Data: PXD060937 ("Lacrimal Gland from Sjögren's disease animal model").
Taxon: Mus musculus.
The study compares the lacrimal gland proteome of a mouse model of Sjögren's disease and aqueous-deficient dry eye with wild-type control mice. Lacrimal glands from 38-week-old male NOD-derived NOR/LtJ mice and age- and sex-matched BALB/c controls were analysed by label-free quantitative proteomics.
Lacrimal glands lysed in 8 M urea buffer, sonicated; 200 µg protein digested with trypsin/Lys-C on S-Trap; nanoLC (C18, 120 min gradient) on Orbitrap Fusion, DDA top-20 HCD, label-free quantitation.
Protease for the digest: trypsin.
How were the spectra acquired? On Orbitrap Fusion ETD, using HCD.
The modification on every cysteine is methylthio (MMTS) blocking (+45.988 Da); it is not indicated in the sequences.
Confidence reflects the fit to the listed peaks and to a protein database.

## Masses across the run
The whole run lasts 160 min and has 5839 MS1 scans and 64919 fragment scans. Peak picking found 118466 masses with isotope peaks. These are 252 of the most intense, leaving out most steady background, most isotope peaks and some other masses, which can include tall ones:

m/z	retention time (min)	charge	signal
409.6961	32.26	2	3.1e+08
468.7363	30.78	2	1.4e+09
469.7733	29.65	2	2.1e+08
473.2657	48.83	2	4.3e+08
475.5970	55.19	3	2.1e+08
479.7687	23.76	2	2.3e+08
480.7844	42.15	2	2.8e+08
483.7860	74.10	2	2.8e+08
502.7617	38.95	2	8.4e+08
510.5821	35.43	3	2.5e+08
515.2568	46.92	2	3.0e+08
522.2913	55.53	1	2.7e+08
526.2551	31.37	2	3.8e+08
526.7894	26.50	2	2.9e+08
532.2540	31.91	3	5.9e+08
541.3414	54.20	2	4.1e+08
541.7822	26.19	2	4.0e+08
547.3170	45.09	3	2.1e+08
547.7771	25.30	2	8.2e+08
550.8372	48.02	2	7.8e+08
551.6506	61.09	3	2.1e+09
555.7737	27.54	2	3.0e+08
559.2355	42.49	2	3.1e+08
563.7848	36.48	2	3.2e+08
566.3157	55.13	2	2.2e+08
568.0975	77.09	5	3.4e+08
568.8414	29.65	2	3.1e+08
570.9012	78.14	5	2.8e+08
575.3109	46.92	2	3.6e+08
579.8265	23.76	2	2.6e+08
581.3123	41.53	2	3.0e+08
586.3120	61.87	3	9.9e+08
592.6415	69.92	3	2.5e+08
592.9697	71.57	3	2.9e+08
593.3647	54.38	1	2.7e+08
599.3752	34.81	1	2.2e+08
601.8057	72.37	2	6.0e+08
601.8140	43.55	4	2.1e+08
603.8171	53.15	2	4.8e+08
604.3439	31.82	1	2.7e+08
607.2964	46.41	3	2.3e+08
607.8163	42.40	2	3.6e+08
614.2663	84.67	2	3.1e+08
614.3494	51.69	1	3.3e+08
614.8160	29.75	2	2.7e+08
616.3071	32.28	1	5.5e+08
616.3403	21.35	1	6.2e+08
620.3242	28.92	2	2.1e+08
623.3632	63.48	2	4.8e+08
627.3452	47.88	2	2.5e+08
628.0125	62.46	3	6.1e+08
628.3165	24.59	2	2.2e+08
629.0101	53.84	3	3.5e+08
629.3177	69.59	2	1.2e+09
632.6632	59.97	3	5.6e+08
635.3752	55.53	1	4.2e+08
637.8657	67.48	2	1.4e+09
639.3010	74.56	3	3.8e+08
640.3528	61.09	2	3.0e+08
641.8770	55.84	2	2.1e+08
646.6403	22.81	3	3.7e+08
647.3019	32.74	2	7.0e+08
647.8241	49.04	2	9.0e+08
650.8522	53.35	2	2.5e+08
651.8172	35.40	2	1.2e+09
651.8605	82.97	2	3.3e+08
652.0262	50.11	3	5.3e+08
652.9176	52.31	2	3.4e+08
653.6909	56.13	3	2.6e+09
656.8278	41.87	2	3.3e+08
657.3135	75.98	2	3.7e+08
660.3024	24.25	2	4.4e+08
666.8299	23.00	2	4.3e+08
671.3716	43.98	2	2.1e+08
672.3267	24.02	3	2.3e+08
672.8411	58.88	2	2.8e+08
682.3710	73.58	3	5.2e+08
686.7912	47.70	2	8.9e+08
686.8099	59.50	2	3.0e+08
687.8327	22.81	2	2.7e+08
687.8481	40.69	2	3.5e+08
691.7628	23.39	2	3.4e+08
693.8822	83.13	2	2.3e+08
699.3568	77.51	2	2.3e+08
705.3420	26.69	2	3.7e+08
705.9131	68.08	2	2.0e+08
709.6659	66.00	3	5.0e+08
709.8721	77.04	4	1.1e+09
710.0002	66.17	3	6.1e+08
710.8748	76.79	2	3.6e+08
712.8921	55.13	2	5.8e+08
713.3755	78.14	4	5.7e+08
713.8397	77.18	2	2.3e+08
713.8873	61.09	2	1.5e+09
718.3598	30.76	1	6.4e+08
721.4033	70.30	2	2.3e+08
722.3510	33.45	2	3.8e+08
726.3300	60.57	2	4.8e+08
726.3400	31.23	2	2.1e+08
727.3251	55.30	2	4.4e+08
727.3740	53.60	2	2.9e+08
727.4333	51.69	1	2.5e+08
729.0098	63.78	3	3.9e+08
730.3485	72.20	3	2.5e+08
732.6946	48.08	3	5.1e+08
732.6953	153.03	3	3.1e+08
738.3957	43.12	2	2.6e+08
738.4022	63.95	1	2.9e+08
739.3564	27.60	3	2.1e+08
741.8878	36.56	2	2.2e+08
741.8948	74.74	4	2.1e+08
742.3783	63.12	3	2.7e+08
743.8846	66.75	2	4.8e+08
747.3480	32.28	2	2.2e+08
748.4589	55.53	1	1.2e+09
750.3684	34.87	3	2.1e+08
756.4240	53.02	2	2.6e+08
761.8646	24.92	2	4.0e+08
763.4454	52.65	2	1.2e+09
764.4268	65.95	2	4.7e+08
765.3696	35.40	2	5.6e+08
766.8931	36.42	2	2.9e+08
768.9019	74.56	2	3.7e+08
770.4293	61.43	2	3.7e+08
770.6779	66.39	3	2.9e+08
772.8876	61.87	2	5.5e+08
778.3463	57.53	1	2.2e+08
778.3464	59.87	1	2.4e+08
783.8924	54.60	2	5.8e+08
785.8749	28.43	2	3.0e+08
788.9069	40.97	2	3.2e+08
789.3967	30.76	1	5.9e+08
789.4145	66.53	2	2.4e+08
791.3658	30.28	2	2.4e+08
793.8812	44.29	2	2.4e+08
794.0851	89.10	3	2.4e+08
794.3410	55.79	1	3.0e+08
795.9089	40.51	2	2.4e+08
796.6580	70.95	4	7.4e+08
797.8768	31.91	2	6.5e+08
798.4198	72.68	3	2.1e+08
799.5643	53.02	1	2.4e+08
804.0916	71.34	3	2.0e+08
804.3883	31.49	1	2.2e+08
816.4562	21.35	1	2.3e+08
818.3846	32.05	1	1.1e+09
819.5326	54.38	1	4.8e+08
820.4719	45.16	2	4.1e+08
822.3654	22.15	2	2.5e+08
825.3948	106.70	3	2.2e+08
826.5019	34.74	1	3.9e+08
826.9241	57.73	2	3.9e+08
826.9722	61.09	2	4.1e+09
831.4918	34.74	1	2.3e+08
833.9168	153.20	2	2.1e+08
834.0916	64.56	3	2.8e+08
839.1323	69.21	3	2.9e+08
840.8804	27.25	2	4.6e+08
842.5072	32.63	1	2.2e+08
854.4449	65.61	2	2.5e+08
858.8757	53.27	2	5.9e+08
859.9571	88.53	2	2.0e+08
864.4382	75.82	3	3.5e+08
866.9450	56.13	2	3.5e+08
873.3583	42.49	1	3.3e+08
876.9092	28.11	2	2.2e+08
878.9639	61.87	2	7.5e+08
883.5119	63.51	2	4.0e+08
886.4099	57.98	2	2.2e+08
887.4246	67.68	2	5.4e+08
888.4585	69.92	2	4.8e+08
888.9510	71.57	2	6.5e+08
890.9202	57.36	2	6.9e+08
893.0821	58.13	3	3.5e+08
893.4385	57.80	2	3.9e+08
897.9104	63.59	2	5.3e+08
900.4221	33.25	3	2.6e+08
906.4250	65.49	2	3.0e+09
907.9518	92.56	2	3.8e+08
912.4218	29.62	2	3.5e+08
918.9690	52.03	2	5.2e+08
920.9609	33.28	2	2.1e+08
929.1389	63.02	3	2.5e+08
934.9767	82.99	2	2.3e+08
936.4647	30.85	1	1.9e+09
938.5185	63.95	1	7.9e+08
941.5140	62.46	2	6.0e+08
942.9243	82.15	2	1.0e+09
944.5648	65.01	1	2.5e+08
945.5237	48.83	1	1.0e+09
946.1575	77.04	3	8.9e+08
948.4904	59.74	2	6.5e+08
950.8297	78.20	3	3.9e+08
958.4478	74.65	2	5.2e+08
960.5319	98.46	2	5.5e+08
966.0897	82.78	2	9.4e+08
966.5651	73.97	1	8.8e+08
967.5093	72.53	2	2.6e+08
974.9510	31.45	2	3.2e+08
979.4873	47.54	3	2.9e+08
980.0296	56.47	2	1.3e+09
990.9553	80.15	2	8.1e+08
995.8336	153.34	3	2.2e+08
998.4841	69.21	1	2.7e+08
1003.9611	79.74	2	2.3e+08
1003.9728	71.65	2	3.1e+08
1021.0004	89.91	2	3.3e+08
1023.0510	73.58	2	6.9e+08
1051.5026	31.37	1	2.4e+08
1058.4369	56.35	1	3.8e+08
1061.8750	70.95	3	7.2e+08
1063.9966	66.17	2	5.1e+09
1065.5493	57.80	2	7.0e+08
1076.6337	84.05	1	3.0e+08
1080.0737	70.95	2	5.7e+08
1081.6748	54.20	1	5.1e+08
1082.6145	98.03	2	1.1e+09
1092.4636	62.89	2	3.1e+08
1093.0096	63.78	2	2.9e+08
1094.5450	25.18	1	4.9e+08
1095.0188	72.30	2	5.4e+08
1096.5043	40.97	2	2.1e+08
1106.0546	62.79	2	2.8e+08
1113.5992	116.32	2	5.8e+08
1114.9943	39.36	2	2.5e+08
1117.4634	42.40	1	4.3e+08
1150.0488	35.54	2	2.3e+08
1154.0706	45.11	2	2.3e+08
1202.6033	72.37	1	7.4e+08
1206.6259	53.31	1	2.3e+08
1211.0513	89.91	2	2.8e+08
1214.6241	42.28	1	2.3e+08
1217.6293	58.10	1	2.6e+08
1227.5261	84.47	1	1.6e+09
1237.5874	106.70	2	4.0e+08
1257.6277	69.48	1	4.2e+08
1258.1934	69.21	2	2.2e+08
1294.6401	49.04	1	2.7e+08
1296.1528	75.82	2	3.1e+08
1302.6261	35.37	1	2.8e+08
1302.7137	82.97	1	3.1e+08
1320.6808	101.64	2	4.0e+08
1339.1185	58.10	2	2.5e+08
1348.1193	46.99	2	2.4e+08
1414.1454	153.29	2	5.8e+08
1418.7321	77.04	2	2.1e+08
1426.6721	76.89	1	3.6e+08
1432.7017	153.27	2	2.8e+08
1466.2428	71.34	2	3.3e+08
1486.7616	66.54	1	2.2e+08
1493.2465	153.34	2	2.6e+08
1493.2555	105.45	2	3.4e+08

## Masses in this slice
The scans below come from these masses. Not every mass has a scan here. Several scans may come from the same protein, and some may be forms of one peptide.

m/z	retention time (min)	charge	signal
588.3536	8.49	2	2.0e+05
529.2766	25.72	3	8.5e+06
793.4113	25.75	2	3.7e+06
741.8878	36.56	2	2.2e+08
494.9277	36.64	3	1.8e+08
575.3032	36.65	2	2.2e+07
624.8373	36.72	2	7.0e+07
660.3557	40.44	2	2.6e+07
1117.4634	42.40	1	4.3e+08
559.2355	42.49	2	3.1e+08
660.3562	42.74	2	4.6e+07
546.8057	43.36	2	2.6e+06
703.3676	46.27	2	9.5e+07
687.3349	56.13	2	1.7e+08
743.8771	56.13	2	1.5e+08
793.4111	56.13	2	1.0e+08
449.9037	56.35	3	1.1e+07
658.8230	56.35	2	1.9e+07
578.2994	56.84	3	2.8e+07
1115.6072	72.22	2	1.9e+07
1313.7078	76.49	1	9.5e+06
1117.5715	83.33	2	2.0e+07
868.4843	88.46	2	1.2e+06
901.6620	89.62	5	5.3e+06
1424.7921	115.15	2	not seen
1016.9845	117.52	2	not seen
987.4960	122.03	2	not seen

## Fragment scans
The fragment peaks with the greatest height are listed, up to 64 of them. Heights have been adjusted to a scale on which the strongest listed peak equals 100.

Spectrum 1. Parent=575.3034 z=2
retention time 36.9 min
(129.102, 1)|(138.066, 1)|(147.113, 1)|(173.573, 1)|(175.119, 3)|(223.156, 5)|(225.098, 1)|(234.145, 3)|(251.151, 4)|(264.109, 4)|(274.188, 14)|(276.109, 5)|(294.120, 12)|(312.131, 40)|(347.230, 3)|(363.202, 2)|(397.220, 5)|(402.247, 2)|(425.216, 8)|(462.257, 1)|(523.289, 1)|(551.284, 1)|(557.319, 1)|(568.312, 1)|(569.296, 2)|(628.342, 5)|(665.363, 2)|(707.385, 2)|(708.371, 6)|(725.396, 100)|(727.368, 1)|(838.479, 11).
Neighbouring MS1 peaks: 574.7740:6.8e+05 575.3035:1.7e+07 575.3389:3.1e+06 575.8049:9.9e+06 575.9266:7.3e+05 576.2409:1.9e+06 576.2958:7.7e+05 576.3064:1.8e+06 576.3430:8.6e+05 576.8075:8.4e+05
ID: SSHIPPENIR - very high
Protein: Predicted gene 5938 (Gm5938, A2AEN9)
Peak assignments:
ion	m/z
y(1)	175.119
int(HI-CO)	223.156
int(SH)	225.098
int(HI)	251.151
b(3)-H2O	294.120
b(3)	312.131
y(6)²⁺	363.202
a(4)	397.220
y(3)	402.247
b(4)	425.216
int(PPENI)	551.284
y(5)	628.342
y(6)-H2O	707.385
y(6)-NH3	708.371
y(6)	725.396
y(7)	838.479

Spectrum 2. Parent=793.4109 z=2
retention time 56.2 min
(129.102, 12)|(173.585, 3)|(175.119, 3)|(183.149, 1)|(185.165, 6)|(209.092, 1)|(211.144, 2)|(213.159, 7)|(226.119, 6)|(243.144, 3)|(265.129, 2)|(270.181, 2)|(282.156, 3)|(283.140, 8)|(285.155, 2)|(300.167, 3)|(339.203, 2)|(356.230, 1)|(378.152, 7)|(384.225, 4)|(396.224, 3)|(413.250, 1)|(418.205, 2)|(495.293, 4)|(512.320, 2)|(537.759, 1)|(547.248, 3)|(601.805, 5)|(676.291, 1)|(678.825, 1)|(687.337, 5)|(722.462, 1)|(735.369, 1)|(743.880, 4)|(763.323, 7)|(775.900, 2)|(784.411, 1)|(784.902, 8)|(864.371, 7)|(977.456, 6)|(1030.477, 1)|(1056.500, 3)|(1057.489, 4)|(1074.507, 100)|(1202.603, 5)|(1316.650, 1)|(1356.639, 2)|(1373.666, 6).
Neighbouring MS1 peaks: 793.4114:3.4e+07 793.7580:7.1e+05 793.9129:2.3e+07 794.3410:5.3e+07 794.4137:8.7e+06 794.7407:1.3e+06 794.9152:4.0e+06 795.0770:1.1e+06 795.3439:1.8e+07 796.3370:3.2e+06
ID: VLGNKPLTSEENER - very high
Protein: Predicted gene 5938 (Gm5938, A2AEN9)
Peak assignments:
ion	m/z
y(1)	175.119
int(PL-CO)	183.149
a(2)	185.165
int(PL)	211.144
b(2)	213.159
int(NK)	243.144
b(3)	270.181
int(LGN)	285.155
int(GNK)	300.167
a(4)	356.230
b(4)	384.225
int(LGNK)	413.250
y(3)	418.205
b(5)-NH3	495.293
b(5)	512.320
y(9)²⁺	537.759
y(4)	547.248
y(10)²⁺	601.805
y(5)	676.291
y(12)-NH3²⁺	678.825
y(12)²⁺	687.337
b(7)	722.462
y(13)-NH3²⁺	735.369
y(13)²⁺	743.880
y(6)	763.323
precursor-H2O²⁺	784.411
precursor-NH3²⁺	784.902
y(7)	864.371
y(8)	977.456
y(9)-H2O	1056.500
y(9)-NH3	1057.489
y(9)	1074.507
y(10)	1202.603
y(11)	1316.650
y(12)-NH3	1356.639
y(12)	1373.666

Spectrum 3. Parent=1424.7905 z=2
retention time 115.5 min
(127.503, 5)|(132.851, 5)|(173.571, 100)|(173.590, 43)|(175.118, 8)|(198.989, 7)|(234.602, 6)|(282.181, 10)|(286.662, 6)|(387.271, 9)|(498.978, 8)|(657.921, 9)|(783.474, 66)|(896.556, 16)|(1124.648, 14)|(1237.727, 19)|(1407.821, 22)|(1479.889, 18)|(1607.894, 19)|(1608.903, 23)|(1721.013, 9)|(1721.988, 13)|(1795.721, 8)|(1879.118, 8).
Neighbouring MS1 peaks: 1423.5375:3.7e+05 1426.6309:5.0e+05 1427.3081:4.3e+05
ID: VLSLQDNSLSAIEAGLLNNLPALDVLR - high
Protein: Leucine-rich repeat-containing protein 26 (Lrrc26, Q91W20)
Peak assignments:
ion	m/z
y(1)	175.118
b(3)-H2O	282.181
y(3)	387.271
y(7)	783.474
y(8)	896.556
y(10)	1124.648
y(11)	1237.727
y(13)	1407.821
y(15)	1607.894
y(15) iso1	1608.903
y(16)	1721.013

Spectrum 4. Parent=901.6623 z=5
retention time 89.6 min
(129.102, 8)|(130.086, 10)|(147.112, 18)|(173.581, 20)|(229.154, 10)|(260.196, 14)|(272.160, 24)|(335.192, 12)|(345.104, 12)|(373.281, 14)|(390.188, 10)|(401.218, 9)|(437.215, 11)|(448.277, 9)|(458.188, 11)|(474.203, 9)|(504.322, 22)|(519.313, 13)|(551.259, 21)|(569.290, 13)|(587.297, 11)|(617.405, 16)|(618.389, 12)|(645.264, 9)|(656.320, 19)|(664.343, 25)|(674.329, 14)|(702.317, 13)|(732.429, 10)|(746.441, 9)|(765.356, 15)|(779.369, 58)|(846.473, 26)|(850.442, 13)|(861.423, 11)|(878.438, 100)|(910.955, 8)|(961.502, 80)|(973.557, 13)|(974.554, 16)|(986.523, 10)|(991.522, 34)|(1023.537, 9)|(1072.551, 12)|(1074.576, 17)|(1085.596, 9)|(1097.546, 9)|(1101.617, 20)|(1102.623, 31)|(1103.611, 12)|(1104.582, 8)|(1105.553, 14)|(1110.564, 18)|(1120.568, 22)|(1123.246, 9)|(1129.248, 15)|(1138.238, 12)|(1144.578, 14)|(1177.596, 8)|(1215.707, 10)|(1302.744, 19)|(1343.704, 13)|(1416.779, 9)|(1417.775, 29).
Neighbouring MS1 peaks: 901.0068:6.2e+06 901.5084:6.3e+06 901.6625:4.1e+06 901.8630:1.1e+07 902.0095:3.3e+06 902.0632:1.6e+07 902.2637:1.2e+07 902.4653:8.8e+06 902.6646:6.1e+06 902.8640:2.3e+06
ID: unassigned

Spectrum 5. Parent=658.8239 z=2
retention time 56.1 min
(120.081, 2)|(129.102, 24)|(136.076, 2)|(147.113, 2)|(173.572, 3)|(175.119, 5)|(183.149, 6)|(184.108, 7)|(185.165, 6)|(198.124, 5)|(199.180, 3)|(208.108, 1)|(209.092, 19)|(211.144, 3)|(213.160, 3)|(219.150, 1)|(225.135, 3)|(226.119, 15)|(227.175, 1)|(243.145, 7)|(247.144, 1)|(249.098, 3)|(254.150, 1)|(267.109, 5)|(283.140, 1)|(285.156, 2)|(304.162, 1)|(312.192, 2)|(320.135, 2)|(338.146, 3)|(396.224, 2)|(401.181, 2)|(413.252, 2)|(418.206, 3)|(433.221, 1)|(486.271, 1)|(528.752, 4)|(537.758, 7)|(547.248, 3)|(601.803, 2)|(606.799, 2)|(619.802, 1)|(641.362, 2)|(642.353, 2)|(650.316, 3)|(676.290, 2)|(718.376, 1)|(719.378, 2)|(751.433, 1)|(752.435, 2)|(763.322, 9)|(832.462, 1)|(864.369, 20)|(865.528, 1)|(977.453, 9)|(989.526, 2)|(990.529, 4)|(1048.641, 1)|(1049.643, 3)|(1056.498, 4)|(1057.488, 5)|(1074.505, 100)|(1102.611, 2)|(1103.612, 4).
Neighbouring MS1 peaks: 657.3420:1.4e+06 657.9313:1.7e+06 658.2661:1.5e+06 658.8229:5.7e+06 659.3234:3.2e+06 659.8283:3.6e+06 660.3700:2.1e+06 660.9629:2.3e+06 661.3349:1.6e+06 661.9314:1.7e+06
Compared with scan 2, this peptide measures about 269.17 Da lighter. Recurring here: scan 2's y(4), y(5), y(6), y(7), y(8), y(9), y(9)²⁺ and y(10)²⁺. Shifted by that mass: that scan's b(5) to 243.145 (b(2) here).
ID: NKPLTSEENER - very high
Protein: Predicted gene 5938 (Gm5938, A2AEN9)
Peak assignments:
ion	m/z
y(1)	175.119
int(PL-CO)	183.149
int(PL)	211.144
b(2)-H2O	225.135
b(2)-NH3	226.119
b(2)	243.145
y(2)	304.162
int(PLT)	312.192
y(3)-NH3	401.181
y(3)	418.206
y(9)-H2O²⁺	528.752
y(9)²⁺	537.758
y(4)	547.248
y(10)²⁺	601.803
b(6)	641.362
precursor-NH3²⁺	650.316
y(5)	676.290
y(6)	763.322
y(7)	864.369
y(8)	977.453
y(9)-H2O	1056.498
y(9)-NH3	1057.488
y(9)	1074.505

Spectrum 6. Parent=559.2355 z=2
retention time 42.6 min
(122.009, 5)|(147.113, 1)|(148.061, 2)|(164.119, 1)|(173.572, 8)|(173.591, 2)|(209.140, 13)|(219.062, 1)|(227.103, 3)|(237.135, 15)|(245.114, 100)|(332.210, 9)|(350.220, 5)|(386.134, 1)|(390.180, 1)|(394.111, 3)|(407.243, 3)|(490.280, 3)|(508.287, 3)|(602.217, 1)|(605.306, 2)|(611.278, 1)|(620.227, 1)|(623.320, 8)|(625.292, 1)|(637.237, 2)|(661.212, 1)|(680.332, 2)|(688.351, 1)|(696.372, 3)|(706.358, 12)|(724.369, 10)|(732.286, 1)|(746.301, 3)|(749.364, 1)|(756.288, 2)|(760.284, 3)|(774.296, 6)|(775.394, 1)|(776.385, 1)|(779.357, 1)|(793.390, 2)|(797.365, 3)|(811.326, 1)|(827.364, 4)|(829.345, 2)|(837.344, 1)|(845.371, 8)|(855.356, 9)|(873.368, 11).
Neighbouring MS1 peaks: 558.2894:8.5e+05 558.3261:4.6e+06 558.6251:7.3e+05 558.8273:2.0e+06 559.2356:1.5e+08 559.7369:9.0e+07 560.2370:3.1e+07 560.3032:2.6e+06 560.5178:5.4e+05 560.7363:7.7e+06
ID: HVLGTDTCPE - very high
Protein: Predicted gene 5938 (Gm5938, A2AEN9)
Peak assignments:
ion	m/z
y(1)	148.061
a(2)	209.140
y(2)-H2O	227.103
b(2)	237.135
y(2)	245.114
b(3)-H2O	332.210
b(3)	350.220
y(3)	394.111
b(4)	407.243
b(5)-H2O	490.280
b(5)	508.287
b(6)-H2O	605.306
b(6)	623.320
a(7)	696.372
b(7)-H2O	706.358
b(7)	724.369
a(8)	845.371
b(8)-H2O	855.356
b(8)	873.368

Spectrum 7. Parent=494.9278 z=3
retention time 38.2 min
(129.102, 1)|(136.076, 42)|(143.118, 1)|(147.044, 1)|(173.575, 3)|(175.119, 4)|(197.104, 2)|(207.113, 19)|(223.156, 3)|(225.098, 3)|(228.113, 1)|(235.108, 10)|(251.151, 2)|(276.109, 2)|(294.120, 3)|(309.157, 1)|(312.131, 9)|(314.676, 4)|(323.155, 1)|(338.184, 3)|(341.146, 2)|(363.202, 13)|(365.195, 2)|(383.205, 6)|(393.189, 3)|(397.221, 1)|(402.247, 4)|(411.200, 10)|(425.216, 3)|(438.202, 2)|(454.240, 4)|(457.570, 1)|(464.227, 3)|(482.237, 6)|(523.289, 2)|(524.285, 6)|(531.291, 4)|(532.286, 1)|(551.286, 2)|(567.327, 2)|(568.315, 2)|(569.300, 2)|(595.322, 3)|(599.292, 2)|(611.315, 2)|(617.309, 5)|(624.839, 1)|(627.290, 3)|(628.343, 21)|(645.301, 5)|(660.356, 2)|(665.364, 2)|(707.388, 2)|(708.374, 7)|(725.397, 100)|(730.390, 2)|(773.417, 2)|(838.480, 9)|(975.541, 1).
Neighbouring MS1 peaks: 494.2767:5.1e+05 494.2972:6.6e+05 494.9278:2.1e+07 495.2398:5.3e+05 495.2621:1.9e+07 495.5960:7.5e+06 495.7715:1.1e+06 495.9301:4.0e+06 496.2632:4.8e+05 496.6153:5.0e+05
Compared with scan 1, the neutral mass is about 333.17 Da heavier. The two peak together, so the shorter may have broken off the longer in the ion source. Shared peaks include that scan's y(1), y(3), y(5), y(6), y(6)²⁺ and y(7). Shifted by that mass: that scan's b(3) to 645.301 (b(6) here).
ID: YAVSSHIPPENIR - very high
Protein: Predicted gene 5938 (Gm5938, A2AEN9)
Peak assignments:
ion	m/z
imm(Y)	136.076
y(1)	175.119
int(SH-CO)	197.104
a(2)	207.113
int(HI-CO)	223.156
int(SH)	225.098
b(2)	235.108
int(HI)	251.151
int(SSH-H2O)	294.120
int(SSH)	312.131
y(5)²⁺	314.676
b(6)²⁺	323.155
int(SHI)	338.184
int(PEN)	341.146
y(6)²⁺	363.202
y(3)	402.247
int(VSSH)	411.200
int(SSHI)	425.216
int(PPEN)	438.202
y(4)	531.291
int(PPENI)	551.286
y(5)-NH3	611.315
a(6)	617.309
y(11)²⁺	624.839
b(6)-H2O	627.290
y(5)	628.343
b(6)	645.301
y(12)²⁺	660.356
y(6)-H2O	707.388
y(6)-NH3	708.374
y(6)	725.397
y(7)	838.480
y(8)	975.541

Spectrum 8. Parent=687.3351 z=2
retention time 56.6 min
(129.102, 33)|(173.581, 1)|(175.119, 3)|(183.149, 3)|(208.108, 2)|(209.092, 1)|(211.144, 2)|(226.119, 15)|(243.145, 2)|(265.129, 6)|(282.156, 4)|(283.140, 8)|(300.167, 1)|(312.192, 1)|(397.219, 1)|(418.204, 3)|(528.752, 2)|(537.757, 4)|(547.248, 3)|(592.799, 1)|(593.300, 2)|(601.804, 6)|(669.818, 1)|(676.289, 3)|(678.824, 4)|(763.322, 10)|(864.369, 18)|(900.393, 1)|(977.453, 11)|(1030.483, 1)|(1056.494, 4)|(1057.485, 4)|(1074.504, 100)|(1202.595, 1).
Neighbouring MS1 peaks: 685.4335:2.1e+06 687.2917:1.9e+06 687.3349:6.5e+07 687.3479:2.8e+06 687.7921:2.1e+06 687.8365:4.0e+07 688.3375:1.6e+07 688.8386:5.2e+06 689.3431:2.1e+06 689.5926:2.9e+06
Relative to scan 5, this peptide measures about 57.02 Da heavier. Shared peaks include scan 5's y(4), y(5), y(6), y(7), y(8), y(9), y(9)²⁺ and y(10)²⁺. Moved by the same mass: scan 5's b(2) to 300.167 (b(3) here).
ID: GNKPLTSEENER - very high
Protein: Predicted gene 5938 (Gm5938, A2AEN9)
Peak assignments:
ion	m/z
y(1)	175.119
int(PL-CO)	183.149
int(PL)	211.144
int(NK)	243.145
b(3)-H2O	282.156
b(3)-NH3	283.140
b(3)	300.167
int(PLT)	312.192
b(4)	397.219
y(3)	418.204
y(9)-H2O²⁺	528.752
y(9)²⁺	537.757
y(4)	547.248
y(10)-H2O²⁺	592.799
y(10)-H2O²⁺ iso1	593.300
y(10)²⁺	601.804
y(5)	676.289
precursor-NH3²⁺	678.824
y(6)	763.322
y(7)	864.369
y(8)	977.453
y(9)-H2O	1056.494
y(9)-NH3	1057.485
y(9)	1074.504
y(10)	1202.595

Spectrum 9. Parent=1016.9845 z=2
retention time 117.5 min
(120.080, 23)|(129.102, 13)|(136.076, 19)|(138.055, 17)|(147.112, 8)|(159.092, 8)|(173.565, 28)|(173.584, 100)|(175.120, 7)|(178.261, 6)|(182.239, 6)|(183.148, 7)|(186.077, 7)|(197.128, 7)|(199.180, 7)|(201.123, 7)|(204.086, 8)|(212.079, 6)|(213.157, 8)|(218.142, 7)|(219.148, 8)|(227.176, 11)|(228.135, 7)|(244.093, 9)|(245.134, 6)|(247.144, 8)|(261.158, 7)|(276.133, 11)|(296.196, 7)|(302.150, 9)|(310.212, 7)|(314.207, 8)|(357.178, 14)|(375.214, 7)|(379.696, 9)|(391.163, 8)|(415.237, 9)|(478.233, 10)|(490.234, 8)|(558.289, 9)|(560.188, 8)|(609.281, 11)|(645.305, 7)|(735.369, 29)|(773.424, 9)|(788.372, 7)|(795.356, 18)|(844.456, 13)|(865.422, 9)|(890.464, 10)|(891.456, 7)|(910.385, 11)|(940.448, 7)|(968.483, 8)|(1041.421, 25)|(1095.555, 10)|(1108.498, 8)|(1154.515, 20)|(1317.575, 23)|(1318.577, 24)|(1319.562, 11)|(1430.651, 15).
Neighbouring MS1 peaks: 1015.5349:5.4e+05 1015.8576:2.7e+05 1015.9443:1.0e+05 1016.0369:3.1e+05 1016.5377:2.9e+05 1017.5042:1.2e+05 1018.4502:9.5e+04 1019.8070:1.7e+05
ID: VFQDLLYLMDWMAEMK - very high
Protein: Spectrin beta chain (Sptbn2, Q68FG2)
Peak assignments:
ion	m/z
imm(F)	120.080
y(1)-H2O	129.102
imm(Y)	136.076
y(1)	147.112
imm(W)	159.092
a(2)	219.148
b(2)	247.144
int(QDL)	357.178
int(FQD)	391.163
y(4)	478.233
b(4)	490.234
y(5)	609.281
y(6)	795.356
y(7)	910.385
y(8)	1041.421
y(9)	1154.515
y(10)	1317.575
y(10) iso1	1318.577
y(11)	1430.651

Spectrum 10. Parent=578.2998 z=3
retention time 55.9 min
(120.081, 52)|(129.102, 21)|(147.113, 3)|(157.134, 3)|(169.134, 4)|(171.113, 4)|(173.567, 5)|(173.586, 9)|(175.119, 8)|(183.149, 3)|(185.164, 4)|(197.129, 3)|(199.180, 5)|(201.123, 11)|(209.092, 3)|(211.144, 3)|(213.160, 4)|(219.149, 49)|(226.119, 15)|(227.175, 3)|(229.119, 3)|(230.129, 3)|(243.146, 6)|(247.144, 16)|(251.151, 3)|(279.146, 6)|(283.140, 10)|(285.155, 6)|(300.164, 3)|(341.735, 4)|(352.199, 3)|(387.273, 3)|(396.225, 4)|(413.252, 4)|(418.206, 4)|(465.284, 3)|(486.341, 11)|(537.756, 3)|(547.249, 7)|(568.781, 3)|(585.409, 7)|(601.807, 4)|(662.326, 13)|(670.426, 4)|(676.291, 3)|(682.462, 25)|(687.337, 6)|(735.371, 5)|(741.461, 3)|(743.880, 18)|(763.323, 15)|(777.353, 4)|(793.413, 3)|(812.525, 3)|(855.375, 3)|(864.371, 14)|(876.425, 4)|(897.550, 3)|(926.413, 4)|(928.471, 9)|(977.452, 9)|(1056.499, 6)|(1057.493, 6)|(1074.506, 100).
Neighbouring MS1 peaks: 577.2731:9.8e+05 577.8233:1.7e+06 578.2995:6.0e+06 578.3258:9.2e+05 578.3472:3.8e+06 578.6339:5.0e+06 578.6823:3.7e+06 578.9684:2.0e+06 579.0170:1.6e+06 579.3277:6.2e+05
Compared with scan 2, the neutral mass is about 147.07 Da heavier. The peaks in common include scan 2's y(6), y(7), y(8), y(9), y(9)²⁺, y(10)²⁺, y(12)²⁺ and y(13)²⁺.
ID: FVLGNKPLTSEENER - very high
Protein: Predicted gene 5938 (Gm5938, A2AEN9)
Peak assignments:
ion	m/z
imm(F)	120.081
int(LG)	171.113
y(1)	175.119
int(PL-CO)	183.149
int(VL-CO)	185.164
int(PL)	211.144
int(VL)	213.160
a(2)	219.149
int(NK)	243.146
b(2)	247.144
int(LGN)	285.155
int(LGNK)	413.252
y(3)	418.206
y(9)²⁺	537.756
y(4)	547.249
y(10)²⁺	601.807
y(5)	676.291
y(12)²⁺	687.337
y(13)-NH3²⁺	735.371
y(13)²⁺	743.880
y(6)	763.323
y(14)²⁺	793.413
y(7)	864.371
y(8)	977.452
y(9)-H2O	1056.499
y(9)-H2O iso1	1057.493
y(9)	1074.506

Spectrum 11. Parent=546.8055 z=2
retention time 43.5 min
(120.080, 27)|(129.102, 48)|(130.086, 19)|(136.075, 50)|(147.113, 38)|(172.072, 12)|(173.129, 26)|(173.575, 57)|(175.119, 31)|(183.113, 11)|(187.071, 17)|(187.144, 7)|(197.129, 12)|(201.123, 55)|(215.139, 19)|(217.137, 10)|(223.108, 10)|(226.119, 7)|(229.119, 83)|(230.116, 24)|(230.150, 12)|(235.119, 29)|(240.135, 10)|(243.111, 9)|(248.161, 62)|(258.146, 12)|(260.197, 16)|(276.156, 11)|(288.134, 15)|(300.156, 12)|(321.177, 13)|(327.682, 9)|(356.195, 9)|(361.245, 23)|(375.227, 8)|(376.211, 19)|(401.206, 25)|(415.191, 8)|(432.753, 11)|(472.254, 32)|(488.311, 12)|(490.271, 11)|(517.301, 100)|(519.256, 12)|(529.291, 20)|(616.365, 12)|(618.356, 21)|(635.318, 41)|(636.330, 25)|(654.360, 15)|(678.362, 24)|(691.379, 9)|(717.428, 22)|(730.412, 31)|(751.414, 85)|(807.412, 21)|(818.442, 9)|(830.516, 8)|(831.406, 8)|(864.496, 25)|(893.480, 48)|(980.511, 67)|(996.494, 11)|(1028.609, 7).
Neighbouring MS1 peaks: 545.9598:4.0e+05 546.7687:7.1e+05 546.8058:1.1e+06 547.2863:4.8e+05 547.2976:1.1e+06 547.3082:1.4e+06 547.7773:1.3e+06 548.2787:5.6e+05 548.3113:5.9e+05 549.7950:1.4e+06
ID: VELPHPVSSK - very high
Protein: Prostaglandin reductase-3 (Ptgr3, Q8BGC4)
Peak assignments:
ion	m/z
y(1)-H2O	129.102
y(1)-NH3	130.086
y(1)	147.113
a(2)	201.123
b(2)	229.119
y(3)	321.177
y(6)²⁺	327.682
y(7)²⁺	376.211
y(8)²⁺	432.753
y(5)	517.301
y(6)	654.360
y(7)	751.414
y(8)	864.496

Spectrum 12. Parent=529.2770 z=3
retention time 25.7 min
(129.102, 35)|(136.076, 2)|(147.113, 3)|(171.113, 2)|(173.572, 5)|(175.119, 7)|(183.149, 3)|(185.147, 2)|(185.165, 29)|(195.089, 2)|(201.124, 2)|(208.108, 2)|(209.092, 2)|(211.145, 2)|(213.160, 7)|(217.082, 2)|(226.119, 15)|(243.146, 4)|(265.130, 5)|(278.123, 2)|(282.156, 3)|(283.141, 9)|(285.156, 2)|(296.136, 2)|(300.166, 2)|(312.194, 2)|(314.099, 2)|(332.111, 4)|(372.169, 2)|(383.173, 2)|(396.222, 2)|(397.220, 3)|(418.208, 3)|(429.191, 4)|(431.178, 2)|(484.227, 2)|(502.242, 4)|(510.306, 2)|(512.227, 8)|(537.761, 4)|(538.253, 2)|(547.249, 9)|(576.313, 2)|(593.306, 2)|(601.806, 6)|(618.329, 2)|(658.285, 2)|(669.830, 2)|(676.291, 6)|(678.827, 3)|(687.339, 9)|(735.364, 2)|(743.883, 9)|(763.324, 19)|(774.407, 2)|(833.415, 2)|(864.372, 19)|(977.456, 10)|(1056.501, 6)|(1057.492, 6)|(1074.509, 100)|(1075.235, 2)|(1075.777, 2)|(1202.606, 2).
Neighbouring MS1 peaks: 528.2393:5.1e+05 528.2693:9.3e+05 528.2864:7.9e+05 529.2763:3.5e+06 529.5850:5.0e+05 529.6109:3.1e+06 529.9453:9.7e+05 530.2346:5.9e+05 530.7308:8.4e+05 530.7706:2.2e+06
Same neutral mass as scan 2, in a different charge state, but 31 min earlier. Shared peaks include that scan's y(7), y(8), y(9), y(9)²⁺, y(10), y(10)²⁺, y(12)²⁺ and y(13)²⁺.
ID: VLGNKPLTSEENER - very high
Protein: Predicted gene 5938 (Gm5938, A2AEN9)
Peak assignments:
ion	m/z
int(LG)	171.113
y(1)	175.119
int(PL-CO)	183.149
a(2)	185.165
int(PL)	211.145
b(2)	213.160
int(SE)	217.082
int(NK)	243.146
int(LGN)	285.156
int(GNK)	300.166
int(PLT)	312.194
int(GNKP)	397.220
y(3)	418.208
y(9)²⁺	537.761
y(4)	547.249
y(10)²⁺	601.806
y(5)-H2O	658.285
y(5)	676.291
y(12)-NH3²⁺	678.827
y(12)²⁺	687.339
y(13)-NH3²⁺	735.364
y(13)²⁺	743.883
y(6)	763.324
y(7)	864.372
y(8)	977.456
y(9)-H2O	1056.501
y(9)-NH3	1057.492
y(9)	1074.509
y(10)	1202.606

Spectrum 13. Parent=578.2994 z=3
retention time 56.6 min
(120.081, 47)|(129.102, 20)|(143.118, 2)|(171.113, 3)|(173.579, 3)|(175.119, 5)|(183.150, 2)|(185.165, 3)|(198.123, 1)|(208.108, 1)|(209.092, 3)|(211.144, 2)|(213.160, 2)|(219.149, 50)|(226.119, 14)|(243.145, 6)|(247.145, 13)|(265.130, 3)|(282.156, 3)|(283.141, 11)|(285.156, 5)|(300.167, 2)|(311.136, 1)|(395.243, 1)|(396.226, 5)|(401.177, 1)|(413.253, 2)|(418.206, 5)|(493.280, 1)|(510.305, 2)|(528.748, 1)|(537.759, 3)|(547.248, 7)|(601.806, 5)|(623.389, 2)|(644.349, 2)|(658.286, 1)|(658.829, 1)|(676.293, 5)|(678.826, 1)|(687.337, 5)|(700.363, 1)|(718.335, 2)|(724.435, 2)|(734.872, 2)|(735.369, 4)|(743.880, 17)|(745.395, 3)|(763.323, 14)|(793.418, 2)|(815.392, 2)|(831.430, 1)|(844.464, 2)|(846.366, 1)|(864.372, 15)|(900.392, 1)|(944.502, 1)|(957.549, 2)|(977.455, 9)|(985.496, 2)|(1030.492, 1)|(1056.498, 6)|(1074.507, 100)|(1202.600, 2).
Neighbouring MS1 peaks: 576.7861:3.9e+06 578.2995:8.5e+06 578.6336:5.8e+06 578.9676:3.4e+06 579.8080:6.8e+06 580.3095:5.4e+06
Same precursor as scan 10. Recurring here: scan 10's y(7), y(8), y(9), y(9)²⁺, y(10)²⁺, y(12)²⁺, y(13)²⁺ and y(14)²⁺.
ID: FVLGNKPLTSEENER - very high
Protein: Predicted gene 5938 (Gm5938, A2AEN9)
Peak assignments:
ion	m/z
imm(F)	120.081
int(LG-CO)	143.118
int(LG)	171.113
y(1)	175.119
int(PL-CO)	183.150
int(VL-CO)	185.165
int(PL)	211.144
int(VL)	213.160
a(2)	219.149
int(NK)	243.145
b(2)	247.145
int(LGN)	285.156
int(GNK)	300.167
y(3)-NH3	401.177
int(LGNK)	413.253
y(3)	418.206
y(9)-H2O²⁺	528.748
y(9)²⁺	537.759
y(4)	547.248
y(10)²⁺	601.806
y(5)-H2O	658.286
y(11)²⁺	658.829
y(5)	676.293
y(12)-NH3²⁺	678.826
y(12)²⁺	687.337
y(13)-H2O²⁺	734.872
y(13)-NH3²⁺	735.369
y(13)²⁺	743.880
y(6)	763.323
y(14)²⁺	793.418
y(7)-H2O	846.366
y(7)	864.372
y(8)	977.455
y(9)-H2O	1056.498
y(9)	1074.507
y(10)	1202.600

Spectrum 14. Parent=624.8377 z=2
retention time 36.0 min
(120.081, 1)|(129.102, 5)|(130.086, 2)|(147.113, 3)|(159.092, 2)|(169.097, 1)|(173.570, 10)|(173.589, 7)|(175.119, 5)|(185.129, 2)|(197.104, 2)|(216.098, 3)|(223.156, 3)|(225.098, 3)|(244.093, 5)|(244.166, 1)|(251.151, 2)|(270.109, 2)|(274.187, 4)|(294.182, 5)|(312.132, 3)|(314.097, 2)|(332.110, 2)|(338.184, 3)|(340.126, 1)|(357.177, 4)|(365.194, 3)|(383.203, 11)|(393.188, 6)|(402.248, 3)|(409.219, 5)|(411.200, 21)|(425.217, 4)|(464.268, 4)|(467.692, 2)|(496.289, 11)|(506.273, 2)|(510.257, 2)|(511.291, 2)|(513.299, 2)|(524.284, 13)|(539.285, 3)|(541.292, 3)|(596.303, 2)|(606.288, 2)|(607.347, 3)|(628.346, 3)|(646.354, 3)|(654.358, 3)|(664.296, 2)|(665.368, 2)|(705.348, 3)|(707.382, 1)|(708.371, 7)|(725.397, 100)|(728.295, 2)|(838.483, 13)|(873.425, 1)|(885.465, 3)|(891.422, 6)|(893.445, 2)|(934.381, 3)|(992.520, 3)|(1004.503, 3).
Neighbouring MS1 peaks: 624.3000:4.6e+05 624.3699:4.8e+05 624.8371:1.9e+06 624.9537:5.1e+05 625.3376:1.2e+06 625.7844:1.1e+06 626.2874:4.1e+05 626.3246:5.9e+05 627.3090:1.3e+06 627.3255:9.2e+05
Relative to scan 1, this peptide measures about 99.07 Da heavier. The peaks in common include scan 1's y(1), y(3), y(5), y(6) and y(7). Moved by the same mass: that scan's b(3) to 411.200 (b(4) here), b(4) to 524.284 (b(5) here).
ID: VSSHIPPENIR - very high
Protein: Predicted gene 5938 (Gm5938, A2AEN9)
Peak assignments:
ion	m/z
b(2)-H2O	169.097
y(1)	175.119
int(SH-CO)	197.104
int(EN-CO)	216.098
int(HI-CO)	223.156
int(SH)	225.098
int(EN)	244.093
int(HI)	251.151
int(SSH)	312.132
int(SHI)	338.184
int(ENI)	357.177
a(4)	383.203
b(4)-H2O	393.188
y(3)	402.248
b(4)	411.200
int(SSHI)	425.217
a(5)	496.289
b(5)-H2O	506.273
b(5)	524.284
y(5)	628.346
y(6)-H2O	707.382
y(6)-NH3	708.371
y(6)	725.397
y(7)	838.483

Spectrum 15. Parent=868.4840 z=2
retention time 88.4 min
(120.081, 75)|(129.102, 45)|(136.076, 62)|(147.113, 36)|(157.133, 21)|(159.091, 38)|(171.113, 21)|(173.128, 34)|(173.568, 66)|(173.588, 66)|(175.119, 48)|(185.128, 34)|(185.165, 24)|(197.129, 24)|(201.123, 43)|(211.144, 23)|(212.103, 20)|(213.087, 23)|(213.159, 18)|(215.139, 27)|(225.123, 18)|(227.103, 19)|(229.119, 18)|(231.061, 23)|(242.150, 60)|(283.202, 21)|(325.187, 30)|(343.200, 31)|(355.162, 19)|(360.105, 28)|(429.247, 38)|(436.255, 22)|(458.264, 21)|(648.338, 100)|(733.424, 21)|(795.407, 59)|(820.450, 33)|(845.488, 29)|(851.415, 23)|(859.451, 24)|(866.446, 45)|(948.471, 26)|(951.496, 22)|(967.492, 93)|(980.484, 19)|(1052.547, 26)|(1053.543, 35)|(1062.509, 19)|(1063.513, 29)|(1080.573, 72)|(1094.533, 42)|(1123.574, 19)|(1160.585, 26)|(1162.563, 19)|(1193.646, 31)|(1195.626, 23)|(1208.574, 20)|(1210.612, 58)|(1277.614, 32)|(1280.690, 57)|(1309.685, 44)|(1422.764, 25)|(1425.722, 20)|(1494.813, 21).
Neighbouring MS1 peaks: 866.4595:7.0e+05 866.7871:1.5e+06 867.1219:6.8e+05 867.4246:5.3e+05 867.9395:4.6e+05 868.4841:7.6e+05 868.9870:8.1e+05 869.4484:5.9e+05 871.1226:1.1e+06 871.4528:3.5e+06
ID: LQTLSLLTAFPDAAFK - very high
Protein: Leucine-rich repeat-containing protein 26 (Lrrc26, Q91W20)
Peak assignments:
ion	m/z
imm(F)	120.081
y(1)-H2O	129.102
y(1)	147.113
b(2)-NH3	225.123
b(2)	242.150
b(3)-H2O	325.187
b(3)	343.200
int(PDAA)	355.162
y(4)	436.255
y(6)	648.338
y(7)	795.407
y(8)	866.446
y(9)	967.492
y(10)	1080.573
y(11)	1193.646
y(12)	1280.690
y(14)	1494.813

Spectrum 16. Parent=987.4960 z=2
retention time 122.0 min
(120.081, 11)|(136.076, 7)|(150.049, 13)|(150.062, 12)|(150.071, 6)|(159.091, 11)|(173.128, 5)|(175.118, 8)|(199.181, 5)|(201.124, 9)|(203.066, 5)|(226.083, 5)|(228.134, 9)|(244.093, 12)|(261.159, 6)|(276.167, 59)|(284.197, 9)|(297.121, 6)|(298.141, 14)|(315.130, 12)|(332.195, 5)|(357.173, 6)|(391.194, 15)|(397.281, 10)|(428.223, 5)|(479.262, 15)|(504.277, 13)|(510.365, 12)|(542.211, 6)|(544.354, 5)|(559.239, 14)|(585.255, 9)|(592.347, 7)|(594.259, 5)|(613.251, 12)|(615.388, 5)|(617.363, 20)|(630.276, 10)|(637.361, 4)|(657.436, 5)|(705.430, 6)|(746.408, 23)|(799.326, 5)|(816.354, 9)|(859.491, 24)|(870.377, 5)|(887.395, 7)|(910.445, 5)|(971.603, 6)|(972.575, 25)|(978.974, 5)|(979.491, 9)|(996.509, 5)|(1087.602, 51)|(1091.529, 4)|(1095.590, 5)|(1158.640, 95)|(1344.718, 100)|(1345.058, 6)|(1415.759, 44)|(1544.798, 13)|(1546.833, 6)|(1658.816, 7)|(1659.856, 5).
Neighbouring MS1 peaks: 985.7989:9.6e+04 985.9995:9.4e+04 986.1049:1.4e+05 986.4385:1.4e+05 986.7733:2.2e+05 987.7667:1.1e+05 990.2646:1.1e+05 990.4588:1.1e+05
ID: DSLNEAWADLLELLDTR - very high
Protein: Spectrin beta chain (Sptbn2, Q68FG2)
Peak assignments:
ion	m/z
imm(W)	159.091
int(SL-CO)	173.128
y(1)	175.118
int(SL)	201.124
b(2)	203.066
int(NE-H2O)	226.083
int(LN)	228.134
int(NE)	244.093
y(2)	276.167
int(NEA-H2O)	297.121
b(3)-H2O	298.141
int(NEA)	315.130
y(3)	391.194
y(4)	504.277
b(5)-NH3	542.211
b(5)	559.239
b(6)-NH3	613.251
y(5)	617.363
b(6)	630.276
y(6)	746.408
b(7)-NH3	799.326
b(7)	816.354
y(7)	859.491
b(8)	887.395
y(8)	972.575
precursor-NH3²⁺	978.974
y(9)	1087.602
y(10)	1158.640
y(11)	1344.718
y(12)	1415.759
y(13)	1544.798

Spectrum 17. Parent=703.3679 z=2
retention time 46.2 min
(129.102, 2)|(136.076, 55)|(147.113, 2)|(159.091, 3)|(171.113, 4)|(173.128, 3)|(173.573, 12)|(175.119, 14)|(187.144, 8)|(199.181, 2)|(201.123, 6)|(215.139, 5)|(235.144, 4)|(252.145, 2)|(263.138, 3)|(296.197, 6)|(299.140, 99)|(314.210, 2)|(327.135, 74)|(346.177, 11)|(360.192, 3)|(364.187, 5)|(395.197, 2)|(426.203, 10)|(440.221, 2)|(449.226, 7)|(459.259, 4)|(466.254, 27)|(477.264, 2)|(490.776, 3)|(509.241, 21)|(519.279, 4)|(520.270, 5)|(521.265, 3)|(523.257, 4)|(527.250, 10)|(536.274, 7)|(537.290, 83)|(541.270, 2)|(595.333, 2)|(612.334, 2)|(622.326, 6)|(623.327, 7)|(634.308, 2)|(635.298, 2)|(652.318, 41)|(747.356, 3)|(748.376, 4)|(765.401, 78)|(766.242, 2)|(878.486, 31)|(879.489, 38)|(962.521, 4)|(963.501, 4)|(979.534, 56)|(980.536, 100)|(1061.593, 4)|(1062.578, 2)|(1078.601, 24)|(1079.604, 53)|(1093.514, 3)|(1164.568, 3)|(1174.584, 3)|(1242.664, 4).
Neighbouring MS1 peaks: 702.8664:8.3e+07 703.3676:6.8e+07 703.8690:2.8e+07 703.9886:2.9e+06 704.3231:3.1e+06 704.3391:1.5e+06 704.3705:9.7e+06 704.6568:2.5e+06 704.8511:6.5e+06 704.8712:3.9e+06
ID: no peptide assigned
Several fragments fit a peptide of similar m/z: YYVTIIDAPGHR (2+, m/z 702.87): y(1) 175.119, b(2) 327.135, b(3) 426.203, y(4) 466.254, b(4) 527.250, y(5) 537.290, y(6) 652.318, y(7) 765.401, y(8) 878.486, y(9) 979.534, y(10) 1078.601

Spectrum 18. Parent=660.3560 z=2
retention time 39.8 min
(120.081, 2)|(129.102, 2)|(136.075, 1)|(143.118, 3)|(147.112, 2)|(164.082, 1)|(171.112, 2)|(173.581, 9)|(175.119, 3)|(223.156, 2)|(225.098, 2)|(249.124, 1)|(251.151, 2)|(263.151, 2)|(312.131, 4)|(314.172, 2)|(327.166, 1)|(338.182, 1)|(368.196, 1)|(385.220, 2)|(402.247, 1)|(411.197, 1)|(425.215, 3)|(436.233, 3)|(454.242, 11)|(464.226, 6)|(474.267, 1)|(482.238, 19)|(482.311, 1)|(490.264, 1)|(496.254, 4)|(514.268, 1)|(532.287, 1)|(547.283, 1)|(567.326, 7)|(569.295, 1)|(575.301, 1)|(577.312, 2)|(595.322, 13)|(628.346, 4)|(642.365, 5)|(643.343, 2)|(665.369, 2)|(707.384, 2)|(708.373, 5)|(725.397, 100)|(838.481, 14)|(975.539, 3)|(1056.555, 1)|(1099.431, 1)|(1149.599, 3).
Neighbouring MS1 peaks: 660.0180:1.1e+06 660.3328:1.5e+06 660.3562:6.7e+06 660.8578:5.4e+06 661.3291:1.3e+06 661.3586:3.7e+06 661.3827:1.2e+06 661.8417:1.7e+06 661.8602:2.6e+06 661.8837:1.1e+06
Compared with scan 14, this peptide measures about 71.04 Da heavier. Shared peaks include scan 14's y(1), y(3), y(5), y(6) and y(7). Moved by the same mass: that scan's b(4) to 482.238 (b(5) here), b(5) to 595.322 (b(6) here).
ID: AVSSHIPPENIR - very high
Protein: Predicted gene 5938 (Gm5938, A2AEN9)
Peak assignments:
ion	m/z
a(2)	143.118
b(2)	171.112
y(1)	175.119
int(HI-CO)	223.156
int(SH)	225.098
int(HI)	251.151
int(SSH)	312.131
b(4)-H2O	327.166
int(SHI)	338.182
y(3)-NH3	385.220
y(3)	402.247
int(VSSH)	411.197
int(SSHI)	425.215
a(5)	454.242
b(5)-H2O	464.226
b(5)	482.238
y(4)-NH3	514.268
a(6)	567.326
y(10)²⁺	575.301
b(6)-H2O	577.312
b(6)	595.322
y(5)	628.346
y(6)-H2O	707.384
y(6)-NH3	708.373
y(6)	725.397
y(7)	838.481
y(8)	975.539
y(10)	1149.599

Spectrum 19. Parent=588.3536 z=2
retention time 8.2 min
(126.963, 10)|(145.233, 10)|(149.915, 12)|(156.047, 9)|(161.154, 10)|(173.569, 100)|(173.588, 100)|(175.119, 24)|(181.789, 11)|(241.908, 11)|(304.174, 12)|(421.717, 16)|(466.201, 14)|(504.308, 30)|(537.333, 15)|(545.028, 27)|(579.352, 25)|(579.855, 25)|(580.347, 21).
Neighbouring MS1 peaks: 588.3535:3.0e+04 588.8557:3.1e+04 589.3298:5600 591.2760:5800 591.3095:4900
ID: RFLDSLRLR - low
Protein: Zinc finger and BTB domain containing 16 (Zbtb16, Q3UQ17), if the peptide is right
Peak assignments:
ion	m/z
y(1)	175.119
b(2)	304.174
precursor-H2O²⁺	579.352
precursor-H2O²⁺ iso1	579.855

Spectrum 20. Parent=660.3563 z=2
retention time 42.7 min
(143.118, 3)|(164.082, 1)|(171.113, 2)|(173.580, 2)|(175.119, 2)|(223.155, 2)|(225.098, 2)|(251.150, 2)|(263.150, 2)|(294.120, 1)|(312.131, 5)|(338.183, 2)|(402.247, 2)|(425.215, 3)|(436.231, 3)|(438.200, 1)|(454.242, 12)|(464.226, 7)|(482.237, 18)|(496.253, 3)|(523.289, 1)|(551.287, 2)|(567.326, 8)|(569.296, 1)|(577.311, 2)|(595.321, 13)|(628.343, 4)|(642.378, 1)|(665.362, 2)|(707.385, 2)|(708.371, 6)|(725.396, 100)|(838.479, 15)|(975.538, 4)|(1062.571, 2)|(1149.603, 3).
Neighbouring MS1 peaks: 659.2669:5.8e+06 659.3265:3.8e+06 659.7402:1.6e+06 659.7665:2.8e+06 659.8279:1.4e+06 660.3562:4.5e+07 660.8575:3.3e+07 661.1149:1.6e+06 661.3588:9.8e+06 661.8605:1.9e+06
The same precursor as scan 18, but 3 min later. Recurring here: scan 18's b(6), y(1), y(3), y(5), y(6), y(7), y(8) and y(10).
ID: AVSSHIPPENIR - very high
Protein: Predicted gene 5938 (Gm5938, A2AEN9)
Peak assignments:
ion	m/z
a(2)	143.118
b(2)	171.113
y(1)	175.119
int(HI-CO)	223.155
int(SH)	225.098
int(HI)	251.150
int(SSH-H2O)	294.120
int(SSH)	312.131
int(SHI)	338.183
y(3)	402.247
int(SSHI)	425.215
int(PPEN)	438.200
a(5)	454.242
b(5)-H2O	464.226
b(5)	482.237
int(PPENI)	551.287
a(6)	567.326
b(6)-H2O	577.311
b(6)	595.321
y(5)	628.343
y(6)-H2O	707.385
y(6)-NH3	708.371
y(6)	725.396
y(7)	838.479
y(8)	975.538
y(9)	1062.571
y(10)	1149.603

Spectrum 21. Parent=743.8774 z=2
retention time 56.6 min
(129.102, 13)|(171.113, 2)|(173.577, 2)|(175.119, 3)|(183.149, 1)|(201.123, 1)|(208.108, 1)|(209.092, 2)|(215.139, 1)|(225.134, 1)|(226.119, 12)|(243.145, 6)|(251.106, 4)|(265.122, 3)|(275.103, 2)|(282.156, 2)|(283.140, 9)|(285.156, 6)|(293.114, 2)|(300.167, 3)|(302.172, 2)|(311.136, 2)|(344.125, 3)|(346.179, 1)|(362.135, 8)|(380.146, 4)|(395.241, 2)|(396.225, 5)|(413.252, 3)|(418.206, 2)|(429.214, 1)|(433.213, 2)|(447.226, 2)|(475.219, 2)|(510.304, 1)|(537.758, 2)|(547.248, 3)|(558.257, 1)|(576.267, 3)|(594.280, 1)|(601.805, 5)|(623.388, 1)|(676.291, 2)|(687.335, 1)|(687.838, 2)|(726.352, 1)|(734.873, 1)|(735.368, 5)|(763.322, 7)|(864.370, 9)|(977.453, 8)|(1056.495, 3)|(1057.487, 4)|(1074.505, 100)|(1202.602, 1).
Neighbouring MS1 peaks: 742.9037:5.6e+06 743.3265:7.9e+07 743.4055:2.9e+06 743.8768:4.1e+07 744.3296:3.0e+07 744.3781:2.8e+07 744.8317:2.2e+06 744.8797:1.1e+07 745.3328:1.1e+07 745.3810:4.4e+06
Compared with scan 2, this peptide measures about 99.07 Da lighter. The two peak together, so the shorter may have broken off the longer in the ion source. Shared peaks include that scan's y(6), y(7), y(8), y(9), y(9)²⁺, y(10), y(10)²⁺ and y(12)²⁺. Moved by the same mass: that scan's b(3) to 171.113 (b(2) here), b(4) to 285.156 (b(3) here), b(5) to 413.252 (b(4) here), b(7) to 623.388 (b(6) here).
ID: LGNKPLTSEENER - very high
Protein: Predicted gene 5938 (Gm5938, A2AEN9)
Peak assignments:
ion	m/z
b(2)	171.113
y(1)	175.119
int(LT)	215.139
int(NK)	243.145
b(3)	285.156
int(GNK)	300.167
int(LTS)	302.172
b(4)-H2O	395.241
b(4)-NH3	396.225
b(4)	413.252
y(3)	418.206
b(5)	510.304
y(9)²⁺	537.758
y(4)	547.248
y(10)²⁺	601.805
b(6)	623.388
y(5)	676.291
y(12)²⁺	687.335
y(12)²⁺ iso1	687.838
precursor-H2O²⁺	734.873
precursor-NH3²⁺	735.368
y(6)	763.322
y(7)	864.370
y(8)	977.453
y(9)-H2O	1056.495
y(9)-NH3	1057.487
y(9)	1074.505
y(10)	1202.602

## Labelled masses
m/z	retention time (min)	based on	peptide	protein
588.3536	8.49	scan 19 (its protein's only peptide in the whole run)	RFLDSLRLR (only a guess)	Zbtb16, if the peptide is right (rests on one peptide)
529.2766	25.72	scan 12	VLGNKPLTSEENER	Predicted gene 5938 (A2AEN9)
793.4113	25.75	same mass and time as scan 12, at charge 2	VLGNKPLTSEENER	Predicted gene 5938 (A2AEN9)
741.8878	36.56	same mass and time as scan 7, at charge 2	YAVSSHIPPENIR	Predicted gene 5938 (A2AEN9)
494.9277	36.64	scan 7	YAVSSHIPPENIR	Predicted gene 5938 (A2AEN9)
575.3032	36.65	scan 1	SSHIPPENIR	Predicted gene 5938 (A2AEN9)
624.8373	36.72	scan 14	VSSHIPPENIR	Predicted gene 5938 (A2AEN9)
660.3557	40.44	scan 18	AVSSHIPPENIR	Predicted gene 5938 (A2AEN9)
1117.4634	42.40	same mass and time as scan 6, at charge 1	HVLGTDTCPE	Predicted gene 5938 (A2AEN9)
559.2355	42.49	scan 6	HVLGTDTCPE	Predicted gene 5938 (A2AEN9)
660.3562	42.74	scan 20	AVSSHIPPENIR	Predicted gene 5938 (A2AEN9)
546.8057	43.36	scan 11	VELPHPVSSK	Ptgr3
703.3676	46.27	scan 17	unlabelled	-
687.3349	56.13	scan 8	GNKPLTSEENER	Predicted gene 5938 (A2AEN9)
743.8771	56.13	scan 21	LGNKPLTSEENER	Predicted gene 5938 (A2AEN9)
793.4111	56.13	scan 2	VLGNKPLTSEENER	Predicted gene 5938 (A2AEN9)
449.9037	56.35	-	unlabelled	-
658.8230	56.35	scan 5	NKPLTSEENER	Predicted gene 5938 (A2AEN9)
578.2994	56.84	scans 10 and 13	FVLGNKPLTSEENER	Predicted gene 5938 (A2AEN9)
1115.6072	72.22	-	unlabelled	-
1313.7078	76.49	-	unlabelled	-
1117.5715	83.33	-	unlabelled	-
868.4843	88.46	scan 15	LQTLSLLTAFPDAAFK	Lrrc26
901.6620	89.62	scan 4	unlabelled	-
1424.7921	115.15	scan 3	VLSLQDNSLSAIEAGLLNNLPALDVLR	Lrrc26
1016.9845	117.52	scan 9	VFQDLLYLMDWMAEMK	Sptbn2
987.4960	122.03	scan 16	DSLNEAWADLLELLDTR	Sptbn2

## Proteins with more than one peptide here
- Scans 1, 2, 5, 6, 7, 8, 10, 12, 13, 14, 18, 20 and 21: 10 peptides of Predicted gene 5938 (Gm5938, A2AEN9). These scans cover residues 123-137 and 141-163 of its 163 residues.
- Scans 3 and 15: 2 peptides of Leucine-rich repeat-containing protein 26 (Lrrc26, Q91W20). These scans cover residues 171-197 and 236-251 of its 331 residues.
- Scans 9 and 16: 2 peptides of Spectrin beta chain (Sptbn2, Q68FG2). These scans cover residues 536-551 and 1777-1793 of its 2388 residues.